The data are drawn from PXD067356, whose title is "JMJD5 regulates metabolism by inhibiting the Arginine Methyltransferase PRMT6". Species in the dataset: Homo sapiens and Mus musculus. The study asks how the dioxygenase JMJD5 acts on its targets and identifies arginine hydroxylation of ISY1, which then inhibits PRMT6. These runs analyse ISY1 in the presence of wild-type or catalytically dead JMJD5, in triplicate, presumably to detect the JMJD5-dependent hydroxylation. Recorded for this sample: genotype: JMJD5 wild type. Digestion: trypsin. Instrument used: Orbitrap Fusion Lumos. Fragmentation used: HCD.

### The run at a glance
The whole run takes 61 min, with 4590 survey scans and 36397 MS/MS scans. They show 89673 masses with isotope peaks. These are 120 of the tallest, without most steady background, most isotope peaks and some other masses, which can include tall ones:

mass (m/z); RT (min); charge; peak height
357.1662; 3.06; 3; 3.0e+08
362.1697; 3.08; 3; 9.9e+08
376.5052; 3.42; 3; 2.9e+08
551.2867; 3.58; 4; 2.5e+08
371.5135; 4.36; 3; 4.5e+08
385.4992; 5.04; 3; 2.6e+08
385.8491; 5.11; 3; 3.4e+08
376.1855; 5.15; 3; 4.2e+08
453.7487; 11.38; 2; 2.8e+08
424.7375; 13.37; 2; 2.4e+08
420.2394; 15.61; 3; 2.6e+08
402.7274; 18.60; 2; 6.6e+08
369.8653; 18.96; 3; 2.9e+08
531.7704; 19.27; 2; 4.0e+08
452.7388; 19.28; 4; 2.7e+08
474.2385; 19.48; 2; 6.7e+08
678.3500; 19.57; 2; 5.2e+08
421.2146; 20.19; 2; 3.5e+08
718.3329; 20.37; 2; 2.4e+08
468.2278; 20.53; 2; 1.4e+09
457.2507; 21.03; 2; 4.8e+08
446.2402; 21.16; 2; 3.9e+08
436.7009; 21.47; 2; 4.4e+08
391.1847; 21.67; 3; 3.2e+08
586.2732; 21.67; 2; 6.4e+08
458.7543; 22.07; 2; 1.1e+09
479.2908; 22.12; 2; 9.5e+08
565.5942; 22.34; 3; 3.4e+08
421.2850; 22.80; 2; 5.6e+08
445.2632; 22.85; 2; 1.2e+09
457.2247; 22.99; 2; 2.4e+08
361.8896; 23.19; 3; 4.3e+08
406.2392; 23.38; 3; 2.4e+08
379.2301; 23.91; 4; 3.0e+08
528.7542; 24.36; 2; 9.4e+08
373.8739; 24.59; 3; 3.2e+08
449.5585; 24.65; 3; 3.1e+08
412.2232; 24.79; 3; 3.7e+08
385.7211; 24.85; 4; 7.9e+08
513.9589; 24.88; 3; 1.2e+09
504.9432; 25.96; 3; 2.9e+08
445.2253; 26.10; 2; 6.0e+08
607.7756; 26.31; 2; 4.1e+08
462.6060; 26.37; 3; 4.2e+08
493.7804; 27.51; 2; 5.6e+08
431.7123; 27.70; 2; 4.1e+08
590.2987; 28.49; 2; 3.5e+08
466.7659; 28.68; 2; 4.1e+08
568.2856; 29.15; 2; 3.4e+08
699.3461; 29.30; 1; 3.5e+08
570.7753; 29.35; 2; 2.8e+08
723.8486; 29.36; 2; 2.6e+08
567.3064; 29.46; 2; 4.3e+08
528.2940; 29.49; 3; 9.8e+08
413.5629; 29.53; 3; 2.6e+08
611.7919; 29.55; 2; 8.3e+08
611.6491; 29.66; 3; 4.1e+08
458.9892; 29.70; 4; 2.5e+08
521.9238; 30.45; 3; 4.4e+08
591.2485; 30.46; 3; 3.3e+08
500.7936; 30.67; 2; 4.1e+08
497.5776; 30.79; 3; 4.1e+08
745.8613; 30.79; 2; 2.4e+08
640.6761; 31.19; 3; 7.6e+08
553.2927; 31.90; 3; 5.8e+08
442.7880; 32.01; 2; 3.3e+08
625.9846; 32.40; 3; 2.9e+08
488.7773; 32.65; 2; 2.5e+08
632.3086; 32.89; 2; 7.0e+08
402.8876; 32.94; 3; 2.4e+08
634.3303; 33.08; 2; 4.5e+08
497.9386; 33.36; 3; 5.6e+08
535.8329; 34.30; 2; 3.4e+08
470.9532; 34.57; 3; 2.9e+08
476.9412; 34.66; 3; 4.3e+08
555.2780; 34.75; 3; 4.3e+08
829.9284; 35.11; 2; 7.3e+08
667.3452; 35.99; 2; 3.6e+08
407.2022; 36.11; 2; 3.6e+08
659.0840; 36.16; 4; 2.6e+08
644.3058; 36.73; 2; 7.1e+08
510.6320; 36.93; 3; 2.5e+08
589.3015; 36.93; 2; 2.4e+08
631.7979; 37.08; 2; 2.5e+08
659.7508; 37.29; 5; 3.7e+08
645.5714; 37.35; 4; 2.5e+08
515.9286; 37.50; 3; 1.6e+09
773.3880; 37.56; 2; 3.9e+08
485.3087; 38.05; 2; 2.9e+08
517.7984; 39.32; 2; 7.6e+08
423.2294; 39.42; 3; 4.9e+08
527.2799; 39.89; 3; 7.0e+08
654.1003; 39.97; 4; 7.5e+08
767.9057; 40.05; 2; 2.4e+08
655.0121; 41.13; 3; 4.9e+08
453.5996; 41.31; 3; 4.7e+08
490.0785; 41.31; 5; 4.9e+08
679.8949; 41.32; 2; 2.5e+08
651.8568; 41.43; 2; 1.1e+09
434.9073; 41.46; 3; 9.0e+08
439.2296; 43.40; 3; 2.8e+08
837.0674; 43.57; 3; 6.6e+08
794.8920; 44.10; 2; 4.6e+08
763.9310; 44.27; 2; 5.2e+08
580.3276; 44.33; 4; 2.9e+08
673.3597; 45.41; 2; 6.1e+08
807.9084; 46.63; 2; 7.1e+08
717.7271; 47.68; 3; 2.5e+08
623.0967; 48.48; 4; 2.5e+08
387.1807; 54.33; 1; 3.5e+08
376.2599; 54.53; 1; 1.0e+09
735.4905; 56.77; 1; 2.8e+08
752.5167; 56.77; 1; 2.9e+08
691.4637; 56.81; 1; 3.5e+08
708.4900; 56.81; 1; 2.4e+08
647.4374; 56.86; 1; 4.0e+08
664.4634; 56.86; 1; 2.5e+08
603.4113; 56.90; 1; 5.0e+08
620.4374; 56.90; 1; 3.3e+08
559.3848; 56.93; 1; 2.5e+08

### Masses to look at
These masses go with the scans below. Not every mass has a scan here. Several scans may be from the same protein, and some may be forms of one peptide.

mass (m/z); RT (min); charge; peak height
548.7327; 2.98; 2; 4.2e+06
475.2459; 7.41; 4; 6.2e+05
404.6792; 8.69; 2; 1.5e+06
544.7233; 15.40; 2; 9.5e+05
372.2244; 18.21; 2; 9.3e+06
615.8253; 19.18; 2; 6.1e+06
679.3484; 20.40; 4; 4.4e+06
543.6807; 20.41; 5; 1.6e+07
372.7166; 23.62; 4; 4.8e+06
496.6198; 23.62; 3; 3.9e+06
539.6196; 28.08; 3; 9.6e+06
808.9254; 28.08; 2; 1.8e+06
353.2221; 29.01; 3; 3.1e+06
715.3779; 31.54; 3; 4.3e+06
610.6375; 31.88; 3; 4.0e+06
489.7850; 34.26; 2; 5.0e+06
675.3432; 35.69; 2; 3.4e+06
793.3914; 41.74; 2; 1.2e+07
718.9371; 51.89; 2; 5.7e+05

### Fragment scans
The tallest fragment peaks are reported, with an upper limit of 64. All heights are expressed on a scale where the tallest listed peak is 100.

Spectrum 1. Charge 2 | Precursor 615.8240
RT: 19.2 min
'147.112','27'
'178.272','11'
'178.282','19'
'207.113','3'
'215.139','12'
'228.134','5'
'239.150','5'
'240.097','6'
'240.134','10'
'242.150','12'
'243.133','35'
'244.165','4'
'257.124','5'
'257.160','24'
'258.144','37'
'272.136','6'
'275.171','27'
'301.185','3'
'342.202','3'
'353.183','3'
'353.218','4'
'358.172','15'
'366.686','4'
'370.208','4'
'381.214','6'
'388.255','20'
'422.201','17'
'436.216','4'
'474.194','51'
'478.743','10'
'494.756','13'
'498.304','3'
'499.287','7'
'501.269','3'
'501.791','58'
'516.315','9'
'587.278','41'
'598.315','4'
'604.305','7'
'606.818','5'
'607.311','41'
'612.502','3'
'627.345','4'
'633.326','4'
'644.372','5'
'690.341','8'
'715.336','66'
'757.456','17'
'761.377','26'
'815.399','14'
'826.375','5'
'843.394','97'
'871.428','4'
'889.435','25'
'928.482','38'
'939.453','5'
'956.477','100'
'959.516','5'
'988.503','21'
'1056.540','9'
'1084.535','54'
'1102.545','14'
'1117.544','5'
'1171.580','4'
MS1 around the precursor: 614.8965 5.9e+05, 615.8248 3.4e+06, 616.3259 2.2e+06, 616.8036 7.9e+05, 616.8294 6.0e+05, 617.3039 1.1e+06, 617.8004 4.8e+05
Peak identities: 147.112 is y1, 275.171 is y2, 388.255 is y3, 516.315 is y4, 644.372 is y5, 757.456 is y6, 959.516 is y8, 272.136 is b2, 474.194 is b4, 587.278 is b5, 715.336 is b6, 358.172 is b6(2+), 843.394 is b7, 422.201 is b7(2+), 956.477 is b8, 478.743 is b8(2+), 1084.535 is b9, 257.160 is y2-H2O, 258.144 is y2-NH3, 498.304 is y4-H2O, 499.287 is y4-NH3, 627.345 is y5-NH3, 1056.540 is y9-H2O, 826.375 is b7-NH3, 939.453 is b8-NH3, 815.399 is a7, 928.482 is a8, 606.818 is p-H2O(2+), 607.311 is p-NH3(2+), 242.150 is internal IQ, 257.124 is internal QQ, 370.208 is internal IQQ
Call: RDSDIQQLQK (confident, 99%)
From: Mediator of RNA polymerase II transcription subunit 4 (MED4, Q9NPJ6)

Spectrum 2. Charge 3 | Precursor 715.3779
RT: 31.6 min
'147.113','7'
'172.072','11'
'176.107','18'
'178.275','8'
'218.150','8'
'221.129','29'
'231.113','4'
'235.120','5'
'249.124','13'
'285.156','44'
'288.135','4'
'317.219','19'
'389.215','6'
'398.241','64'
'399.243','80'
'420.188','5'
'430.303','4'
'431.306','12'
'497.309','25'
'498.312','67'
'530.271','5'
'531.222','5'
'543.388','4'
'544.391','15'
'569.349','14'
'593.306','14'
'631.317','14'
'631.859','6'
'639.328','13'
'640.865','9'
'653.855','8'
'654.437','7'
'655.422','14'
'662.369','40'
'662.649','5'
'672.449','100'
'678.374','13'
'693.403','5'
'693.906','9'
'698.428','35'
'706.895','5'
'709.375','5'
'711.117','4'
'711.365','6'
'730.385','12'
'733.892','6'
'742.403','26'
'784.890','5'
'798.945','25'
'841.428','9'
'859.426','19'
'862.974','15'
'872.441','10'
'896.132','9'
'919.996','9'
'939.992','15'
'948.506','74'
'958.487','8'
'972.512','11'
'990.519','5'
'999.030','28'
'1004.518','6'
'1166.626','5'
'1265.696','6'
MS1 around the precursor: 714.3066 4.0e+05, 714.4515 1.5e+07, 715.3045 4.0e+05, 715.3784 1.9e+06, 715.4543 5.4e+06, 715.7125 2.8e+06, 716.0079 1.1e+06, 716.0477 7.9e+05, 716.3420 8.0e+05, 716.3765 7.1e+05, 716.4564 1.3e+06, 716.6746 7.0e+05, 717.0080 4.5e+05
Peak identities: 147.113 is y1, 389.215 is y3, 631.317 is y5, 730.385 is y6, 859.426 is y7, 972.512 is y8, 678.374 is y11(2+), 742.403 is y12(2+), 798.945 is y13(2+), 862.974 is y14(2+), 919.996 is y15(2+), 948.506 is y16(2+), 999.030 is y17(2+), 249.124 is b2, 420.188 is b4, 530.271 is b9(2+), 733.892 is y12-NH3(2+), 939.992 is y16-NH3(2+), 231.113 is b2-H2O, 288.135 is b3-H2O, 531.222 is b5-NH3, 221.129 is a2, 709.375 is p-H2O(3+)
Call: FTGNQIQNRIIEVNQNQK (confident, 99%)
From: Transcription intermediary factor 1-alpha (TRIM24, O15164)

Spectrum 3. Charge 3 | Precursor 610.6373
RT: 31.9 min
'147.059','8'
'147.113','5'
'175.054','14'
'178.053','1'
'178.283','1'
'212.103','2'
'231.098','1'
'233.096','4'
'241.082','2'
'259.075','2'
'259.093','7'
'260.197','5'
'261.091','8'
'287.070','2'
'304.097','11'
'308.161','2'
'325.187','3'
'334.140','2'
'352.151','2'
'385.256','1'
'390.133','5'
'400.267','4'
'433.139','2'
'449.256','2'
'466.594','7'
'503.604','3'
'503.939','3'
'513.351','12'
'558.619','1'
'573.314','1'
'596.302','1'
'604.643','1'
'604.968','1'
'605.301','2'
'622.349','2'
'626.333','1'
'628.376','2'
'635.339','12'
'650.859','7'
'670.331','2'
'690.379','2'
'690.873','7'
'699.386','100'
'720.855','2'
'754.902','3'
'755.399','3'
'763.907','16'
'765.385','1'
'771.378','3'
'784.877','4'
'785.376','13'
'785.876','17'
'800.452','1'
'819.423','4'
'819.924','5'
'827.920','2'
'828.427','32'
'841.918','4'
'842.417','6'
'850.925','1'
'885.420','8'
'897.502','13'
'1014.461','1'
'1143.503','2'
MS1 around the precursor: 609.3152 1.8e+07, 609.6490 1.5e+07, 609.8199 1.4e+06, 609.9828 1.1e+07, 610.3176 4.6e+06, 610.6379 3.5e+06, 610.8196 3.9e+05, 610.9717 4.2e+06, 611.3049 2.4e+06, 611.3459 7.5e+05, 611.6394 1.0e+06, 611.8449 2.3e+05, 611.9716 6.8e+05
Peak identities: 147.113 is y1, 400.267 is y3, 513.351 is y4, 628.376 is y5, 622.349 is y10(2+), 650.859 is y11(2+), 699.386 is y12(2+), 466.594 is y12(3+), 763.907 is y13(2+), 828.427 is y14(2+), 175.054 is b1, 304.097 is b2, 433.139 is b3, 690.379 is y12-H2O(2+), 690.873 is y12-NH3(2+), 754.902 is y13-H2O(2+), 755.399 is y13-NH3(2+), 819.423 is y14-H2O(2+), 147.059 is a1, 604.968 is p-NH3(3+), 231.098 is internal EE-CO, 241.082 is internal EE-H2O, 259.093 is internal EE, 605.301 is p-NH3(3+) isotope, 819.924 is y14-H2O(2+) isotope
Call: [Carbamyl]-MEEPGPRFSQDLPRK (fairly confident, 90%)
From: MRN complex-interacting protein (MRNIP, Q6NTE8)

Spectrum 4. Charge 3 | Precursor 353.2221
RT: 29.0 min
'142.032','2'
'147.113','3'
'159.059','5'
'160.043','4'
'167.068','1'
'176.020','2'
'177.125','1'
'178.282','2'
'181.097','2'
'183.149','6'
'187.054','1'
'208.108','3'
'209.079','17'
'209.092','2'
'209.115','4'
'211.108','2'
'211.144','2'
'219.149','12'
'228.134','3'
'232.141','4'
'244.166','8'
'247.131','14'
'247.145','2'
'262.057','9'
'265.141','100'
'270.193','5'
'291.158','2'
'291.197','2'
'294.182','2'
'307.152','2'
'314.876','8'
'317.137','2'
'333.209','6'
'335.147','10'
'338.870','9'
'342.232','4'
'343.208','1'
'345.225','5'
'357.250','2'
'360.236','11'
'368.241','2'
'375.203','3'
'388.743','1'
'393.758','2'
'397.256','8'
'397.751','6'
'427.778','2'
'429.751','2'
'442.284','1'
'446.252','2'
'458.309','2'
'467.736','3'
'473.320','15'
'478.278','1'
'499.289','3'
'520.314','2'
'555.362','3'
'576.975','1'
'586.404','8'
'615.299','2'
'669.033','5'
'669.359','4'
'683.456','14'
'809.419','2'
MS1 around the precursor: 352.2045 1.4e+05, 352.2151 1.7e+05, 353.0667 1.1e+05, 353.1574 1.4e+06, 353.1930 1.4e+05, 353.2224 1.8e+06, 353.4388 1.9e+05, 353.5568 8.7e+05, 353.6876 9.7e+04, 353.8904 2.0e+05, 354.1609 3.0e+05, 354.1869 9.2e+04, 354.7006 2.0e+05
Peak identities: 147.113 is y1, 360.236 is y3, 473.320 is y4, 586.404 is y5, 683.456 is y6, 342.232 is y6(2+), 247.145 is b2, 375.203 is b3, 343.208 is y3-NH3, 397.751 is y7-NH3(2+), 219.149 is a2
Call: FVQPLLGRK (confident, 99%)
From: Rho GTPase-activating protein 29 (ARHGAP29, Q52LW3)

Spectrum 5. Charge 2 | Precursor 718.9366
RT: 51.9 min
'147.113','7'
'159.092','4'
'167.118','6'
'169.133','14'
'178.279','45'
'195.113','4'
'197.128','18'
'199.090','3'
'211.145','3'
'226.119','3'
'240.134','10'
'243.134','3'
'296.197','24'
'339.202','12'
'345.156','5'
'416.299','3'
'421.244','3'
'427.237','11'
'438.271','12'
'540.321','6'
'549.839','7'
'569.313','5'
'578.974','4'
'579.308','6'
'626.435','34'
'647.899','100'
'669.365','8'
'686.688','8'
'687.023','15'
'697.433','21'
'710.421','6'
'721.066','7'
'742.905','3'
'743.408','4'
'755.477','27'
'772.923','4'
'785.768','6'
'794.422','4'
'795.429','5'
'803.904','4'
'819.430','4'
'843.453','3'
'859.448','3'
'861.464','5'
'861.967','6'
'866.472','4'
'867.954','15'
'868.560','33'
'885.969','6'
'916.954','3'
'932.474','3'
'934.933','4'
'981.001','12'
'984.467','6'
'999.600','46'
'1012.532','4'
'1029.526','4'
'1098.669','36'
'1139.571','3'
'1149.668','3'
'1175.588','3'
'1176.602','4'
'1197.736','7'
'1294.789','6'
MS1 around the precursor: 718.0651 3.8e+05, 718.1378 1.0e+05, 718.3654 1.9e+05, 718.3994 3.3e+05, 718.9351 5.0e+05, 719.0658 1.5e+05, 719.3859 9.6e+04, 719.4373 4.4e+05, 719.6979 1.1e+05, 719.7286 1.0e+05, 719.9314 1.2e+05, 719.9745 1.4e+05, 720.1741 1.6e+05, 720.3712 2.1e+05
Peak identities: 147.113 is y1, 416.299 is y3, 626.435 is y5, 755.477 is y6, 868.560 is y7, 999.600 is y8, 1098.669 is y9, 549.839 is y9(2+), 1197.736 is y10, 1294.789 is y11, 647.899 is y11(2+), 240.134 is b2, 339.202 is b3, 438.271 is b4, 569.313 is b5, 710.421 is p-NH3(2+), 169.133 is internal PV-CO, 197.128 is internal PV, 211.145 is internal PI, 243.134 is internal LE, 296.197 is internal PVV, 427.237 is internal PVVM, 540.321 is internal PVVML, 669.365 is internal PVVMLE
Call: [Carbamyl]-VPVVMLEPIRIK (fairly confident, 85%)
From: Transcription intermediary factor 1-alpha (TRIM24, O15164)

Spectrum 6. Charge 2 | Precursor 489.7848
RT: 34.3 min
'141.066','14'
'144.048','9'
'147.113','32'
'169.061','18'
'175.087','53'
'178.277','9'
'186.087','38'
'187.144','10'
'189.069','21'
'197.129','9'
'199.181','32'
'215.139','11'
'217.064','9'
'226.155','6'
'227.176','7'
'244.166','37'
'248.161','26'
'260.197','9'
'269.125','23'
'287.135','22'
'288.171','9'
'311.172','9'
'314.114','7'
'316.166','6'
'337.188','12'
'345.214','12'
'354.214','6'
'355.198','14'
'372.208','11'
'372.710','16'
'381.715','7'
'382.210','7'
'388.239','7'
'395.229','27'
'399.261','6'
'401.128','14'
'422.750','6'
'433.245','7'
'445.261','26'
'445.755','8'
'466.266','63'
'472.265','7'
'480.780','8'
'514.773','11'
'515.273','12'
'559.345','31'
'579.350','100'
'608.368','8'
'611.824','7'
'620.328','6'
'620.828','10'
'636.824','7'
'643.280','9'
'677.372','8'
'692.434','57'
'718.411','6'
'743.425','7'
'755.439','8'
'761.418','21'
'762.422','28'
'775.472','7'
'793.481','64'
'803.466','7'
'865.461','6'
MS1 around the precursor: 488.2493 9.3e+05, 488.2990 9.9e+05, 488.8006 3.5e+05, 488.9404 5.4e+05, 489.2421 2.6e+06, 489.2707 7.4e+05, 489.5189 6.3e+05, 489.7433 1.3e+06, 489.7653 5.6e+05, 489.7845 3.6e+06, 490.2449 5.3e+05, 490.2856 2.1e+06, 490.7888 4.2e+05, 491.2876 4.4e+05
Peak identities: 147.113 is y1, 248.161 is y2, 395.229 is y3, 466.266 is y4, 579.350 is y5, 692.434 is y6, 793.481 is y7, 186.087 is b2, 287.135 is b3, 775.472 is y7-H2O, 388.239 is y7-H2O(2+), 445.261 is y8-H2O(2+), 445.755 is y8-NH3(2+), 169.061 is b2-NH3, 269.125 is b3-H2O, 382.210 is b4-H2O, 480.780 is p-H2O(2+), 187.144 is internal TL-CO, 197.129 is internal TL-H2O, 199.181 is internal LI-CO, 215.139 is internal TL, 227.176 is internal LI, 399.261 is internal TLIA, 433.245 is internal IAFT
Call: ANTLIAFTK (confident, 99%)
From: Mediator of RNA polymerase II transcription subunit 14 (MED14, O60244)

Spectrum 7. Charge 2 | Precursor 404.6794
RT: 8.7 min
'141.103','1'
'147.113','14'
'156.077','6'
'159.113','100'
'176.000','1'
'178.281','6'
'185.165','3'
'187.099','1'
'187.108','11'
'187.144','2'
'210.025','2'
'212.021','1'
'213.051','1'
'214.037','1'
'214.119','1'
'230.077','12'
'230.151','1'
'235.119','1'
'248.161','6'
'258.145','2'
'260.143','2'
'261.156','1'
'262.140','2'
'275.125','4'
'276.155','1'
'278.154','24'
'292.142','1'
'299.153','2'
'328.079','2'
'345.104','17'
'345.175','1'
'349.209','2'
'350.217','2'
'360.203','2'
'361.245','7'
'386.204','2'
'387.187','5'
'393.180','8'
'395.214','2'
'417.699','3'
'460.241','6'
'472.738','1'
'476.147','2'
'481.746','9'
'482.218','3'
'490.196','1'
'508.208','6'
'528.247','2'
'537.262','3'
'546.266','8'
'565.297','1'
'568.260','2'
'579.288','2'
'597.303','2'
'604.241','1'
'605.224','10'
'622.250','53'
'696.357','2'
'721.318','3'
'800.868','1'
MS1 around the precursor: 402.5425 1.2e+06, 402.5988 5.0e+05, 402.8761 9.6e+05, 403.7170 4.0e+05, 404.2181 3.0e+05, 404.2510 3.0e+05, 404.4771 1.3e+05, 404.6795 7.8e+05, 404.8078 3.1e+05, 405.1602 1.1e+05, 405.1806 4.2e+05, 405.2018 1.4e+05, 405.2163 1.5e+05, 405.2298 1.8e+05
Peak identities: 147.113 is y1, 278.154 is y2, 393.180 is y3, 508.208 is y4, 622.250 is y5, 721.318 is y6, 187.108 is b2, 260.143 is y2-H2O, 490.196 is y4-H2O, 604.241 is y5-H2O, 605.224 is y5-NH3, 159.113 is a2, 214.119 is internal VN, 230.077 is internal ND, 345.104 is internal NDD, 476.147 is internal NDDM
Call: SVNDDMK (confident, 99%)
From: Mediator of RNA polymerase II transcription subunit 14 (MED14, O60244)

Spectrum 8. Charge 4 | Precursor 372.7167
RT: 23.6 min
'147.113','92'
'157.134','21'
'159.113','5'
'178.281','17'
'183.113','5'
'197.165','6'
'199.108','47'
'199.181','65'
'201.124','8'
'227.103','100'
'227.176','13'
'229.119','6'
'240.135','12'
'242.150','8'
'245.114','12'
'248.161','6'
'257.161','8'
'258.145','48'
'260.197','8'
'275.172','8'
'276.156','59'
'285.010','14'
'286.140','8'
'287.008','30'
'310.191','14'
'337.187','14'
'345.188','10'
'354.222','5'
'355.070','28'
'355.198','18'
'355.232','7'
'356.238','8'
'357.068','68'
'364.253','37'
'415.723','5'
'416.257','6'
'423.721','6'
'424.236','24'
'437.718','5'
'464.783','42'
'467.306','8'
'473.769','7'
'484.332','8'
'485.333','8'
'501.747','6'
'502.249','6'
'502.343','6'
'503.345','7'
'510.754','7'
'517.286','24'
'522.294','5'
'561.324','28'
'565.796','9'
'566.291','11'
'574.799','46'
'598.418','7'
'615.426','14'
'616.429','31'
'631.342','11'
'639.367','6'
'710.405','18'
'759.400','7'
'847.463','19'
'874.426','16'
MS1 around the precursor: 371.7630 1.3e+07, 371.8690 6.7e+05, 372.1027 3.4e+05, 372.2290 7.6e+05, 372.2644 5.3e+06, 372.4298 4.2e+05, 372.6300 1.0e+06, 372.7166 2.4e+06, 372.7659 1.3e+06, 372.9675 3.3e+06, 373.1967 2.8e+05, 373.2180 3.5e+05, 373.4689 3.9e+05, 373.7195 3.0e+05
Peak identities: 147.113 is y1, 275.172 is y2, 639.367 is y5, 710.405 is y6, 847.463 is y7, 424.236 is y7(2+), 473.769 is y8(2+), 517.286 is y9(2+), 574.799 is y10(2+), 631.342 is y11(2+), 227.176 is b2, 257.161 is y2-H2O, 258.145 is y2-NH3, 415.723 is y7-NH3(2+), 565.796 is y10-H2O(2+), 566.291 is y10-NH3(2+), 199.181 is a2
Call: LLIDSVHARAHQK (confident, 99%)
From: Mediator of RNA polymerase II transcription subunit 14 (MED14, O60244)

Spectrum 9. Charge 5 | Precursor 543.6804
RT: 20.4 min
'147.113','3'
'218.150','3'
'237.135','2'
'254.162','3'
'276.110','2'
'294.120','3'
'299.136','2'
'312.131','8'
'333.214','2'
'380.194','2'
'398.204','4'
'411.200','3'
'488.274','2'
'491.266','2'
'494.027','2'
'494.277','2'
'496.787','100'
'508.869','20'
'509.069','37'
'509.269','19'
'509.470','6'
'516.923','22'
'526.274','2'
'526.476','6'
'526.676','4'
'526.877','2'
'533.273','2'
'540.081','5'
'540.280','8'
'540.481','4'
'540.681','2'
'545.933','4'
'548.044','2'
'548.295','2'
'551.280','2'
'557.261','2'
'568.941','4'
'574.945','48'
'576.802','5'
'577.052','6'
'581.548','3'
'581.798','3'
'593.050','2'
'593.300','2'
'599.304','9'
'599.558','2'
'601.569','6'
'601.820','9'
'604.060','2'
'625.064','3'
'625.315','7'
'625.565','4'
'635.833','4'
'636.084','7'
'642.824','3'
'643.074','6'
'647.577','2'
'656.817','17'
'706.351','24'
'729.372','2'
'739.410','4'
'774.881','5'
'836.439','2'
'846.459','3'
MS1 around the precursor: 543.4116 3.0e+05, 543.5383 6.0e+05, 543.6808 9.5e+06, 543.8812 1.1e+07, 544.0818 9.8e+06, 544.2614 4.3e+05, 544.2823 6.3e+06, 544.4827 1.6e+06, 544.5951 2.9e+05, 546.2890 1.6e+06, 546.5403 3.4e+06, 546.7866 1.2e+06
Peak identities: 147.113 is y1, 218.150 is y2, 739.410 is y8, 496.787 is y10(2+), 508.869 is y23(5+), 526.274 is y24(5+), 312.131 is b3, 411.200 is b4, 574.945 is b15(3+), 488.274 is y10-NH3(2+), 294.120 is b3-H2O, 540.081 is p-H2O(5+), 540.280 is p-NH3(5+), 509.069 is y23(5+) isotope, 509.269 is y23(5+) 2nd isotope, 509.470 is y23(5+) 3rd isotope, 526.476 is y24(5+) isotope, 526.676 is y24(5+) 2nd isotope, 526.877 is y24(5+) 3rd isotope, 540.481 is p-NH3(5+) isotope, 540.681 is p-NH3(5+) 2nd isotope
Call: SSHVDSEQPRSLQRDPRPAGPAQAK (fairly confident, 90%)
From: MRN complex-interacting protein (MRNIP, Q6NTE8)

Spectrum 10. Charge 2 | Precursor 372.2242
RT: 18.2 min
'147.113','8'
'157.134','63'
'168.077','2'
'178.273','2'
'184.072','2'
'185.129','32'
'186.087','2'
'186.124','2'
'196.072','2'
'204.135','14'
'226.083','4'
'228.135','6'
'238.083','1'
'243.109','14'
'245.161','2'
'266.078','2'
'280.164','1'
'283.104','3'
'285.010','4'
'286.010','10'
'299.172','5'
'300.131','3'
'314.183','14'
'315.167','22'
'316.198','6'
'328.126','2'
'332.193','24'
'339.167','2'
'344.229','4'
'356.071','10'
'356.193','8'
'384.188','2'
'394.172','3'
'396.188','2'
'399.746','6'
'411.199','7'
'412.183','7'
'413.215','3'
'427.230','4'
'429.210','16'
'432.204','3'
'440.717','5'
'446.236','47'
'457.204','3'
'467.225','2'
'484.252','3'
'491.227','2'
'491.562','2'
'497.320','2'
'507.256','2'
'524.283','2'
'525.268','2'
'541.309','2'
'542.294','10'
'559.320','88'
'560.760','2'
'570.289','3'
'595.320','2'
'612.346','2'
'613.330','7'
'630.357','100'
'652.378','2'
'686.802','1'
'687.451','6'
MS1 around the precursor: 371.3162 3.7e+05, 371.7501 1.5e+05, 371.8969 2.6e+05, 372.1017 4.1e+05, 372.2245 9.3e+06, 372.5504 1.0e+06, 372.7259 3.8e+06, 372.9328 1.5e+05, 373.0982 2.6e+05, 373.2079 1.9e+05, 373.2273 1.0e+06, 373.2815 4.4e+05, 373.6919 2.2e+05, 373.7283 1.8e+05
Peak identities: 147.113 is y1, 204.135 is y2, 332.193 is y3, 446.236 is y4, 559.320 is y5, 280.164 is y5(2+), 630.357 is y6, 185.129 is b2, 186.124 is y2-H2O, 314.183 is y3-H2O, 315.167 is y3-NH3, 429.210 is y4-NH3, 542.294 is y5-NH3, 613.330 is y6-NH3, 157.134 is a2, 186.087 is internal QG, 228.135 is internal LN, 243.109 is internal NQ, 299.172 is internal ALN, 300.131 is internal NQG, 356.193 is internal LNQ, 413.215 is internal LNQG, 427.230 is internal ALNQ
Call: LALNQGK (confident, 99%)
From: Mediator of RNA polymerase II transcription subunit 4 (MED4, Q9NPJ6)

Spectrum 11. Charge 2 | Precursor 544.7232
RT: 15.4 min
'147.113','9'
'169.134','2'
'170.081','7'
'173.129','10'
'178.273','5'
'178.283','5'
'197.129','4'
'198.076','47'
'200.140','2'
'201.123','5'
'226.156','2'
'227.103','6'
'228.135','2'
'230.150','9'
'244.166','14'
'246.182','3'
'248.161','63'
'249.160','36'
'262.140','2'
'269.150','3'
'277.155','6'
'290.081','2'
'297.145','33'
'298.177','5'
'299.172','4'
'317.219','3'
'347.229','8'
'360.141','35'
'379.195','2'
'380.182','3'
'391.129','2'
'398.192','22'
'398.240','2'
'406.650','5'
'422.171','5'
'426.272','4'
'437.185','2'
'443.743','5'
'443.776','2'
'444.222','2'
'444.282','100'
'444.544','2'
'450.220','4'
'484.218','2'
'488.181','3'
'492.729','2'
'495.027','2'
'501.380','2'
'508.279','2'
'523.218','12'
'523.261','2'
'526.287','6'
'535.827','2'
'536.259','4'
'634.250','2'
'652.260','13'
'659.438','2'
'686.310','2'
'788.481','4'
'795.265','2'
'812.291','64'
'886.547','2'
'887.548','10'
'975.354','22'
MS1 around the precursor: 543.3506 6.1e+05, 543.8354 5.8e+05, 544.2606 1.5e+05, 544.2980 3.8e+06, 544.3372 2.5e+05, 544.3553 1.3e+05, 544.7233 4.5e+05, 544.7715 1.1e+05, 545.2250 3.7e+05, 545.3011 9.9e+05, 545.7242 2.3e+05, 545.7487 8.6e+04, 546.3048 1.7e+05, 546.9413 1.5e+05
Peak identities: 147.113 is y1, 262.140 is y2, 422.171 is y3, 523.218 is y4, 652.260 is y5, 812.291 is y6, 406.650 is y6(2+), 975.354 is y7, 488.181 is y7(2+), 277.155 is b2, 437.185 is b3, 634.250 is y5-H2O, 795.265 is y6-NH3, 249.160 is a2, 391.129 is internal C[Carbamidomethyl]ET
Call: LYC[Carbamidomethyl]ETC[Carbamidomethyl]DK (confident, 99%)
From: Transcription intermediary factor 1-alpha (TRIM24, O15164)

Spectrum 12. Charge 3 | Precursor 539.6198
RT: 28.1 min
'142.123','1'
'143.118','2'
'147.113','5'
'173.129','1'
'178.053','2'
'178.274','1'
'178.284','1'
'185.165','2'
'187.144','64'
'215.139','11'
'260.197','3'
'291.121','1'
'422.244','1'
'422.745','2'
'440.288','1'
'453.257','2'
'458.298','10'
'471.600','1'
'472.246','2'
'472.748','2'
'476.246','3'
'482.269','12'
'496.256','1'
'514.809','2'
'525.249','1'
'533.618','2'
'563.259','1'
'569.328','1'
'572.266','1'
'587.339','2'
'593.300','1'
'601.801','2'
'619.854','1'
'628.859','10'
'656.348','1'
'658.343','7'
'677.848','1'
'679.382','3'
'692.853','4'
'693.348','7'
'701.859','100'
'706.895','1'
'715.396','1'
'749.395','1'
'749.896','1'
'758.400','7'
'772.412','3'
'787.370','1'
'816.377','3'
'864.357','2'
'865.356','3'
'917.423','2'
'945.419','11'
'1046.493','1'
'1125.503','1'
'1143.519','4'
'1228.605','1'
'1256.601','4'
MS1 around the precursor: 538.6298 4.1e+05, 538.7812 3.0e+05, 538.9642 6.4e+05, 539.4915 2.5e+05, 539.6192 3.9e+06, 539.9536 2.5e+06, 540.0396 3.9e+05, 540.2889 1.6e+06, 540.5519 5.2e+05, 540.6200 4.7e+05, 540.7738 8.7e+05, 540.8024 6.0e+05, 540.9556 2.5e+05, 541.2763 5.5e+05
Peak identities: 147.113 is y1, 260.197 is y2, 458.298 is y4, 587.339 is y5, 715.396 is y6, 772.412 is y7, 1046.493 is y9, 601.801 is y10(2+), 658.343 is y11(2+), 701.859 is y12(2+), 758.400 is y13(2+), 215.139 is b2, 1256.601 is b11, 440.288 is y4-H2O, 569.328 is y5-H2O, 692.853 is y12-H2O(2+), 693.348 is y12-NH3(2+), 749.395 is y13-H2O(2+), 187.144 is a2, 1228.605 is a11, 533.618 is p-H2O(3+), 749.896 is y13-H2O(2+) isotope
Call: TLSLRNC[Carbamidomethyl]GQEPTLK (confident, 99%)
From: SKA complex subunit 1 (SKA1, Q96BD8)

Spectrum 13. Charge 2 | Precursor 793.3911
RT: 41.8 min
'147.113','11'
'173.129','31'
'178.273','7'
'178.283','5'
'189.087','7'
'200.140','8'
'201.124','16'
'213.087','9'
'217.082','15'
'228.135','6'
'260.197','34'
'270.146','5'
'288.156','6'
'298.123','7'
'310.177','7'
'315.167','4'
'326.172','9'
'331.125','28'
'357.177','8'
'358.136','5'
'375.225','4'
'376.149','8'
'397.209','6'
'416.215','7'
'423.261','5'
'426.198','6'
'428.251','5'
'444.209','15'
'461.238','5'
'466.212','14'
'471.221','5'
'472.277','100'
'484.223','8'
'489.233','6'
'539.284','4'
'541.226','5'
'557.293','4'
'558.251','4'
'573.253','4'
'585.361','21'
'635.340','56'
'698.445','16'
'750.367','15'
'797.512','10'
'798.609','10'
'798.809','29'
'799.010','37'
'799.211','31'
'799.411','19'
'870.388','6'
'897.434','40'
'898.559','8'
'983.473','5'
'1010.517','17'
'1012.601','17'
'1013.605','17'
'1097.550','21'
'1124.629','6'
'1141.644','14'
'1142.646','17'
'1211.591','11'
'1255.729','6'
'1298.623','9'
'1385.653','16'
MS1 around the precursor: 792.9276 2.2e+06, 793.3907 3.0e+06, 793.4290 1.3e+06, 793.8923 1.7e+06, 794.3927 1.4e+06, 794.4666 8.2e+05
Peak identities: 147.113 is y1, 260.197 is y2, 423.261 is y3, 635.340 is y5, 750.367 is y6, 897.434 is y7, 1010.517 is y8, 1097.550 is y9, 1211.591 is y10, 1298.623 is y11, 1385.653 is y12, 201.124 is b2, 288.156 is b3, 489.233 is b5, 270.146 is b3-H2O, 357.177 is b4-H2O, 471.221 is b5-H2O, 558.251 is b6-H2O, 173.129 is a2, 461.238 is a5, 315.167 is internal NSI, 376.149 is internal PDY
Call: SLSSNSIFDPDYIK (confident, 99%)
From: Rho GTPase-activating protein 29 (ARHGAP29, Q52LW3)
Looks chimeric with: SENLENTVIIPDIK, 2+, precursor 792.93. Ions: 217.082 is b2, 331.125 is b3, 375.225 is y3, 444.209 is b4, 472.277 is y4, 573.253 is b5, 585.361 is y5, 698.445 is y6, 797.512 is y7, 898.559 is y8, 1012.601 is y9, 1141.644 is y10

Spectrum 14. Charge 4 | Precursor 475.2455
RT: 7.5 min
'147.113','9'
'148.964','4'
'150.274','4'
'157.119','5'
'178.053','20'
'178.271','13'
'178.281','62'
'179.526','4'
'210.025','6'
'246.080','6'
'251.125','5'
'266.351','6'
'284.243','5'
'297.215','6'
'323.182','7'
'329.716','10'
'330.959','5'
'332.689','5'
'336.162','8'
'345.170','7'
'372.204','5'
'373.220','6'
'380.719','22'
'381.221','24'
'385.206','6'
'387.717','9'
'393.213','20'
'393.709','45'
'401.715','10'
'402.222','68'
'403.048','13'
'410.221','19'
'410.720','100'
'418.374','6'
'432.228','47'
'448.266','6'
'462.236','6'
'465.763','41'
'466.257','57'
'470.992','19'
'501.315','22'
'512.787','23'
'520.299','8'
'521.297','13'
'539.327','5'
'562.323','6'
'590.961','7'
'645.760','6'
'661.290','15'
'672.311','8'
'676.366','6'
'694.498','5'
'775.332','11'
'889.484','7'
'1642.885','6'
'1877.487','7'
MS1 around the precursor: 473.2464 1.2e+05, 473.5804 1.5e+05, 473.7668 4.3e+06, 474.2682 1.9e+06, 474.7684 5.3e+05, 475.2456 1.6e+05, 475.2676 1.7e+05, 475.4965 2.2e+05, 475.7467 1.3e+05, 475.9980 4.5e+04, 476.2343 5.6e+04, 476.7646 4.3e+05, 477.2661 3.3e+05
Peak identities: 147.113 is y1, 501.315 is y4, 448.266 is y7(2+), 512.787 is y8(2+), 562.323 is y9(2+), 676.366 is y11(2+), 661.290 is b6, 775.332 is b7, 470.992 is p-NH3(4+)
Call: SDRSTNNVERHTPRTK (fairly confident, 90%)
From: Rho GTPase-activating protein 29 (ARHGAP29, Q52LW3)

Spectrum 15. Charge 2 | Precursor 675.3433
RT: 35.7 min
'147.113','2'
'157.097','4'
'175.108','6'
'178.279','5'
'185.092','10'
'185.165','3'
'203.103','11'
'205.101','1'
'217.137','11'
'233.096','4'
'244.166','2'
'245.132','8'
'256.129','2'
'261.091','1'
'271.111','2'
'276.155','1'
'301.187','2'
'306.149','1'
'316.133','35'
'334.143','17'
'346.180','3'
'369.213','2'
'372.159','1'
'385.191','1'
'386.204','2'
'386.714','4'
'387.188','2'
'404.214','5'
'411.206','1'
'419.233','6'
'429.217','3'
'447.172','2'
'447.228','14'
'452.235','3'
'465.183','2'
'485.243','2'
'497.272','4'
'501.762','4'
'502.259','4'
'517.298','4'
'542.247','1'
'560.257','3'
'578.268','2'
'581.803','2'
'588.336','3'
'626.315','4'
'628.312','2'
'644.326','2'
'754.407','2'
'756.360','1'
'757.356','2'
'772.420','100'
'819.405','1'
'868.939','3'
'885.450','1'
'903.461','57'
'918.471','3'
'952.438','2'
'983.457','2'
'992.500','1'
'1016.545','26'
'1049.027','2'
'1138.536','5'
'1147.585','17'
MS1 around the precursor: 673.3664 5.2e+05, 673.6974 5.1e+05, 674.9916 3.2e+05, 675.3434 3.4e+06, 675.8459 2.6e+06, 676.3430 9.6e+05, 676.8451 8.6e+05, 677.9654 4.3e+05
Peak identities: 147.113 is y1, 276.155 is y2, 404.214 is y3, 517.298 is y4, 588.336 is y5, 772.420 is y7, 386.714 is y7(2+), 903.461 is y8, 452.235 is y8(2+), 1016.545 is y9, 1147.585 is y10, 203.103 is b2, 334.143 is b3, 447.228 is b4, 578.268 is b5, 386.204 is y3-H2O, 387.188 is y3-NH3, 754.407 is y7-H2O, 885.450 is y8-H2O, 185.092 is b2-H2O, 316.133 is b3-H2O, 429.217 is b4-H2O, 560.257 is b5-H2O, 175.108 is a2, 306.149 is a3, 419.233 is a4, 205.101 is internal TM-CO, 217.137 is internal MI-CO, 233.096 is internal TM, 245.132 is internal MI, 256.129 is internal PSA, 346.180 is internal TMI, 369.213 is internal PSAL, 497.272 is internal PSALQ, 626.315 is internal PSALQE
Call: TTMIMPSALQEK (confident, 99%)
From: Rho GTPase-activating protein 29 (ARHGAP29, Q52LW3)

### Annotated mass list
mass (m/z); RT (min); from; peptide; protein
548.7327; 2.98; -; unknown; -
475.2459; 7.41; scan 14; SDRSTNNVERHTPRTK; ARHGAP29
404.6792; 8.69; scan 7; SVNDDMK; MED14
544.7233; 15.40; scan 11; LYC[Carbamidomethyl]ETC[Carbamidomethyl]DK; TRIM24
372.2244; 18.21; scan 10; LALNQGK; MED4
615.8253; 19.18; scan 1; RDSDIQQLQK; MED4
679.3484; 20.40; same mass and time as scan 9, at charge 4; SSHVDSEQPRSLQRDPRPAGPAQAK; MRNIP
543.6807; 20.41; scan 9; SSHVDSEQPRSLQRDPRPAGPAQAK; MRNIP
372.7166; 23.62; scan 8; LLIDSVHARAHQK; MED14
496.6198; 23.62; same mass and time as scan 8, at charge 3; LLIDSVHARAHQK; MED14
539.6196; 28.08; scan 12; TLSLRNC[Carbamidomethyl]GQEPTLK; SKA1
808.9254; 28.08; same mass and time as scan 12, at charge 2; TLSLRNC[Carbamidomethyl]GQEPTLK; SKA1
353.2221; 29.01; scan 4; FVQPLLGRK; ARHGAP29
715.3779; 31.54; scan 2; FTGNQIQNRIIEVNQNQK; TRIM24
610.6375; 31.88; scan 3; [Carbamyl]-MEEPGPRFSQDLPRK; MRNIP
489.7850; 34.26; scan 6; ANTLIAFTK; MED14
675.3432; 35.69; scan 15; TTMIMPSALQEK; ARHGAP29
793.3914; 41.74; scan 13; SLSSNSIFDPDYIK; ARHGAP29
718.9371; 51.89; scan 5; [Carbamyl]-VPVVMLEPIRIK; TRIM24

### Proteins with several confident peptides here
- Scans 1 and 10: 2 peptides of Mediator of RNA polymerase II transcription subunit 4 (MED4, Q9NPJ6). These scans cover residues 82-88 and 103-112 of its 270 residues.
- Scans 2, 5 and 11: 3 peptides of Transcription intermediary factor 1-alpha (TRIM24, O15164). These scans cover residues 233-240, 286-303 and 712-723 of its 1050 residues.
- Scans 3 and 9: 2 peptides of MRN complex-interacting protein (MRNIP, Q6NTE8). These scans cover residues 135-149 and 239-263 of its 343 residues.
- Scans 4, 13, 14 and 15: 4 peptides of Rho GTPase-activating protein 29 (ARHGAP29, Q52LW3). These scans cover residues 33-46, 289-297, 999-1014 and 1094-1105 of its 1261 residues.
- Scans 6, 7 and 8: 3 peptides of Mediator of RNA polymerase II transcription subunit 14 (MED14, O60244). These scans cover residues 400-412, 481-487 and 1296-1304 of its 1454 residues.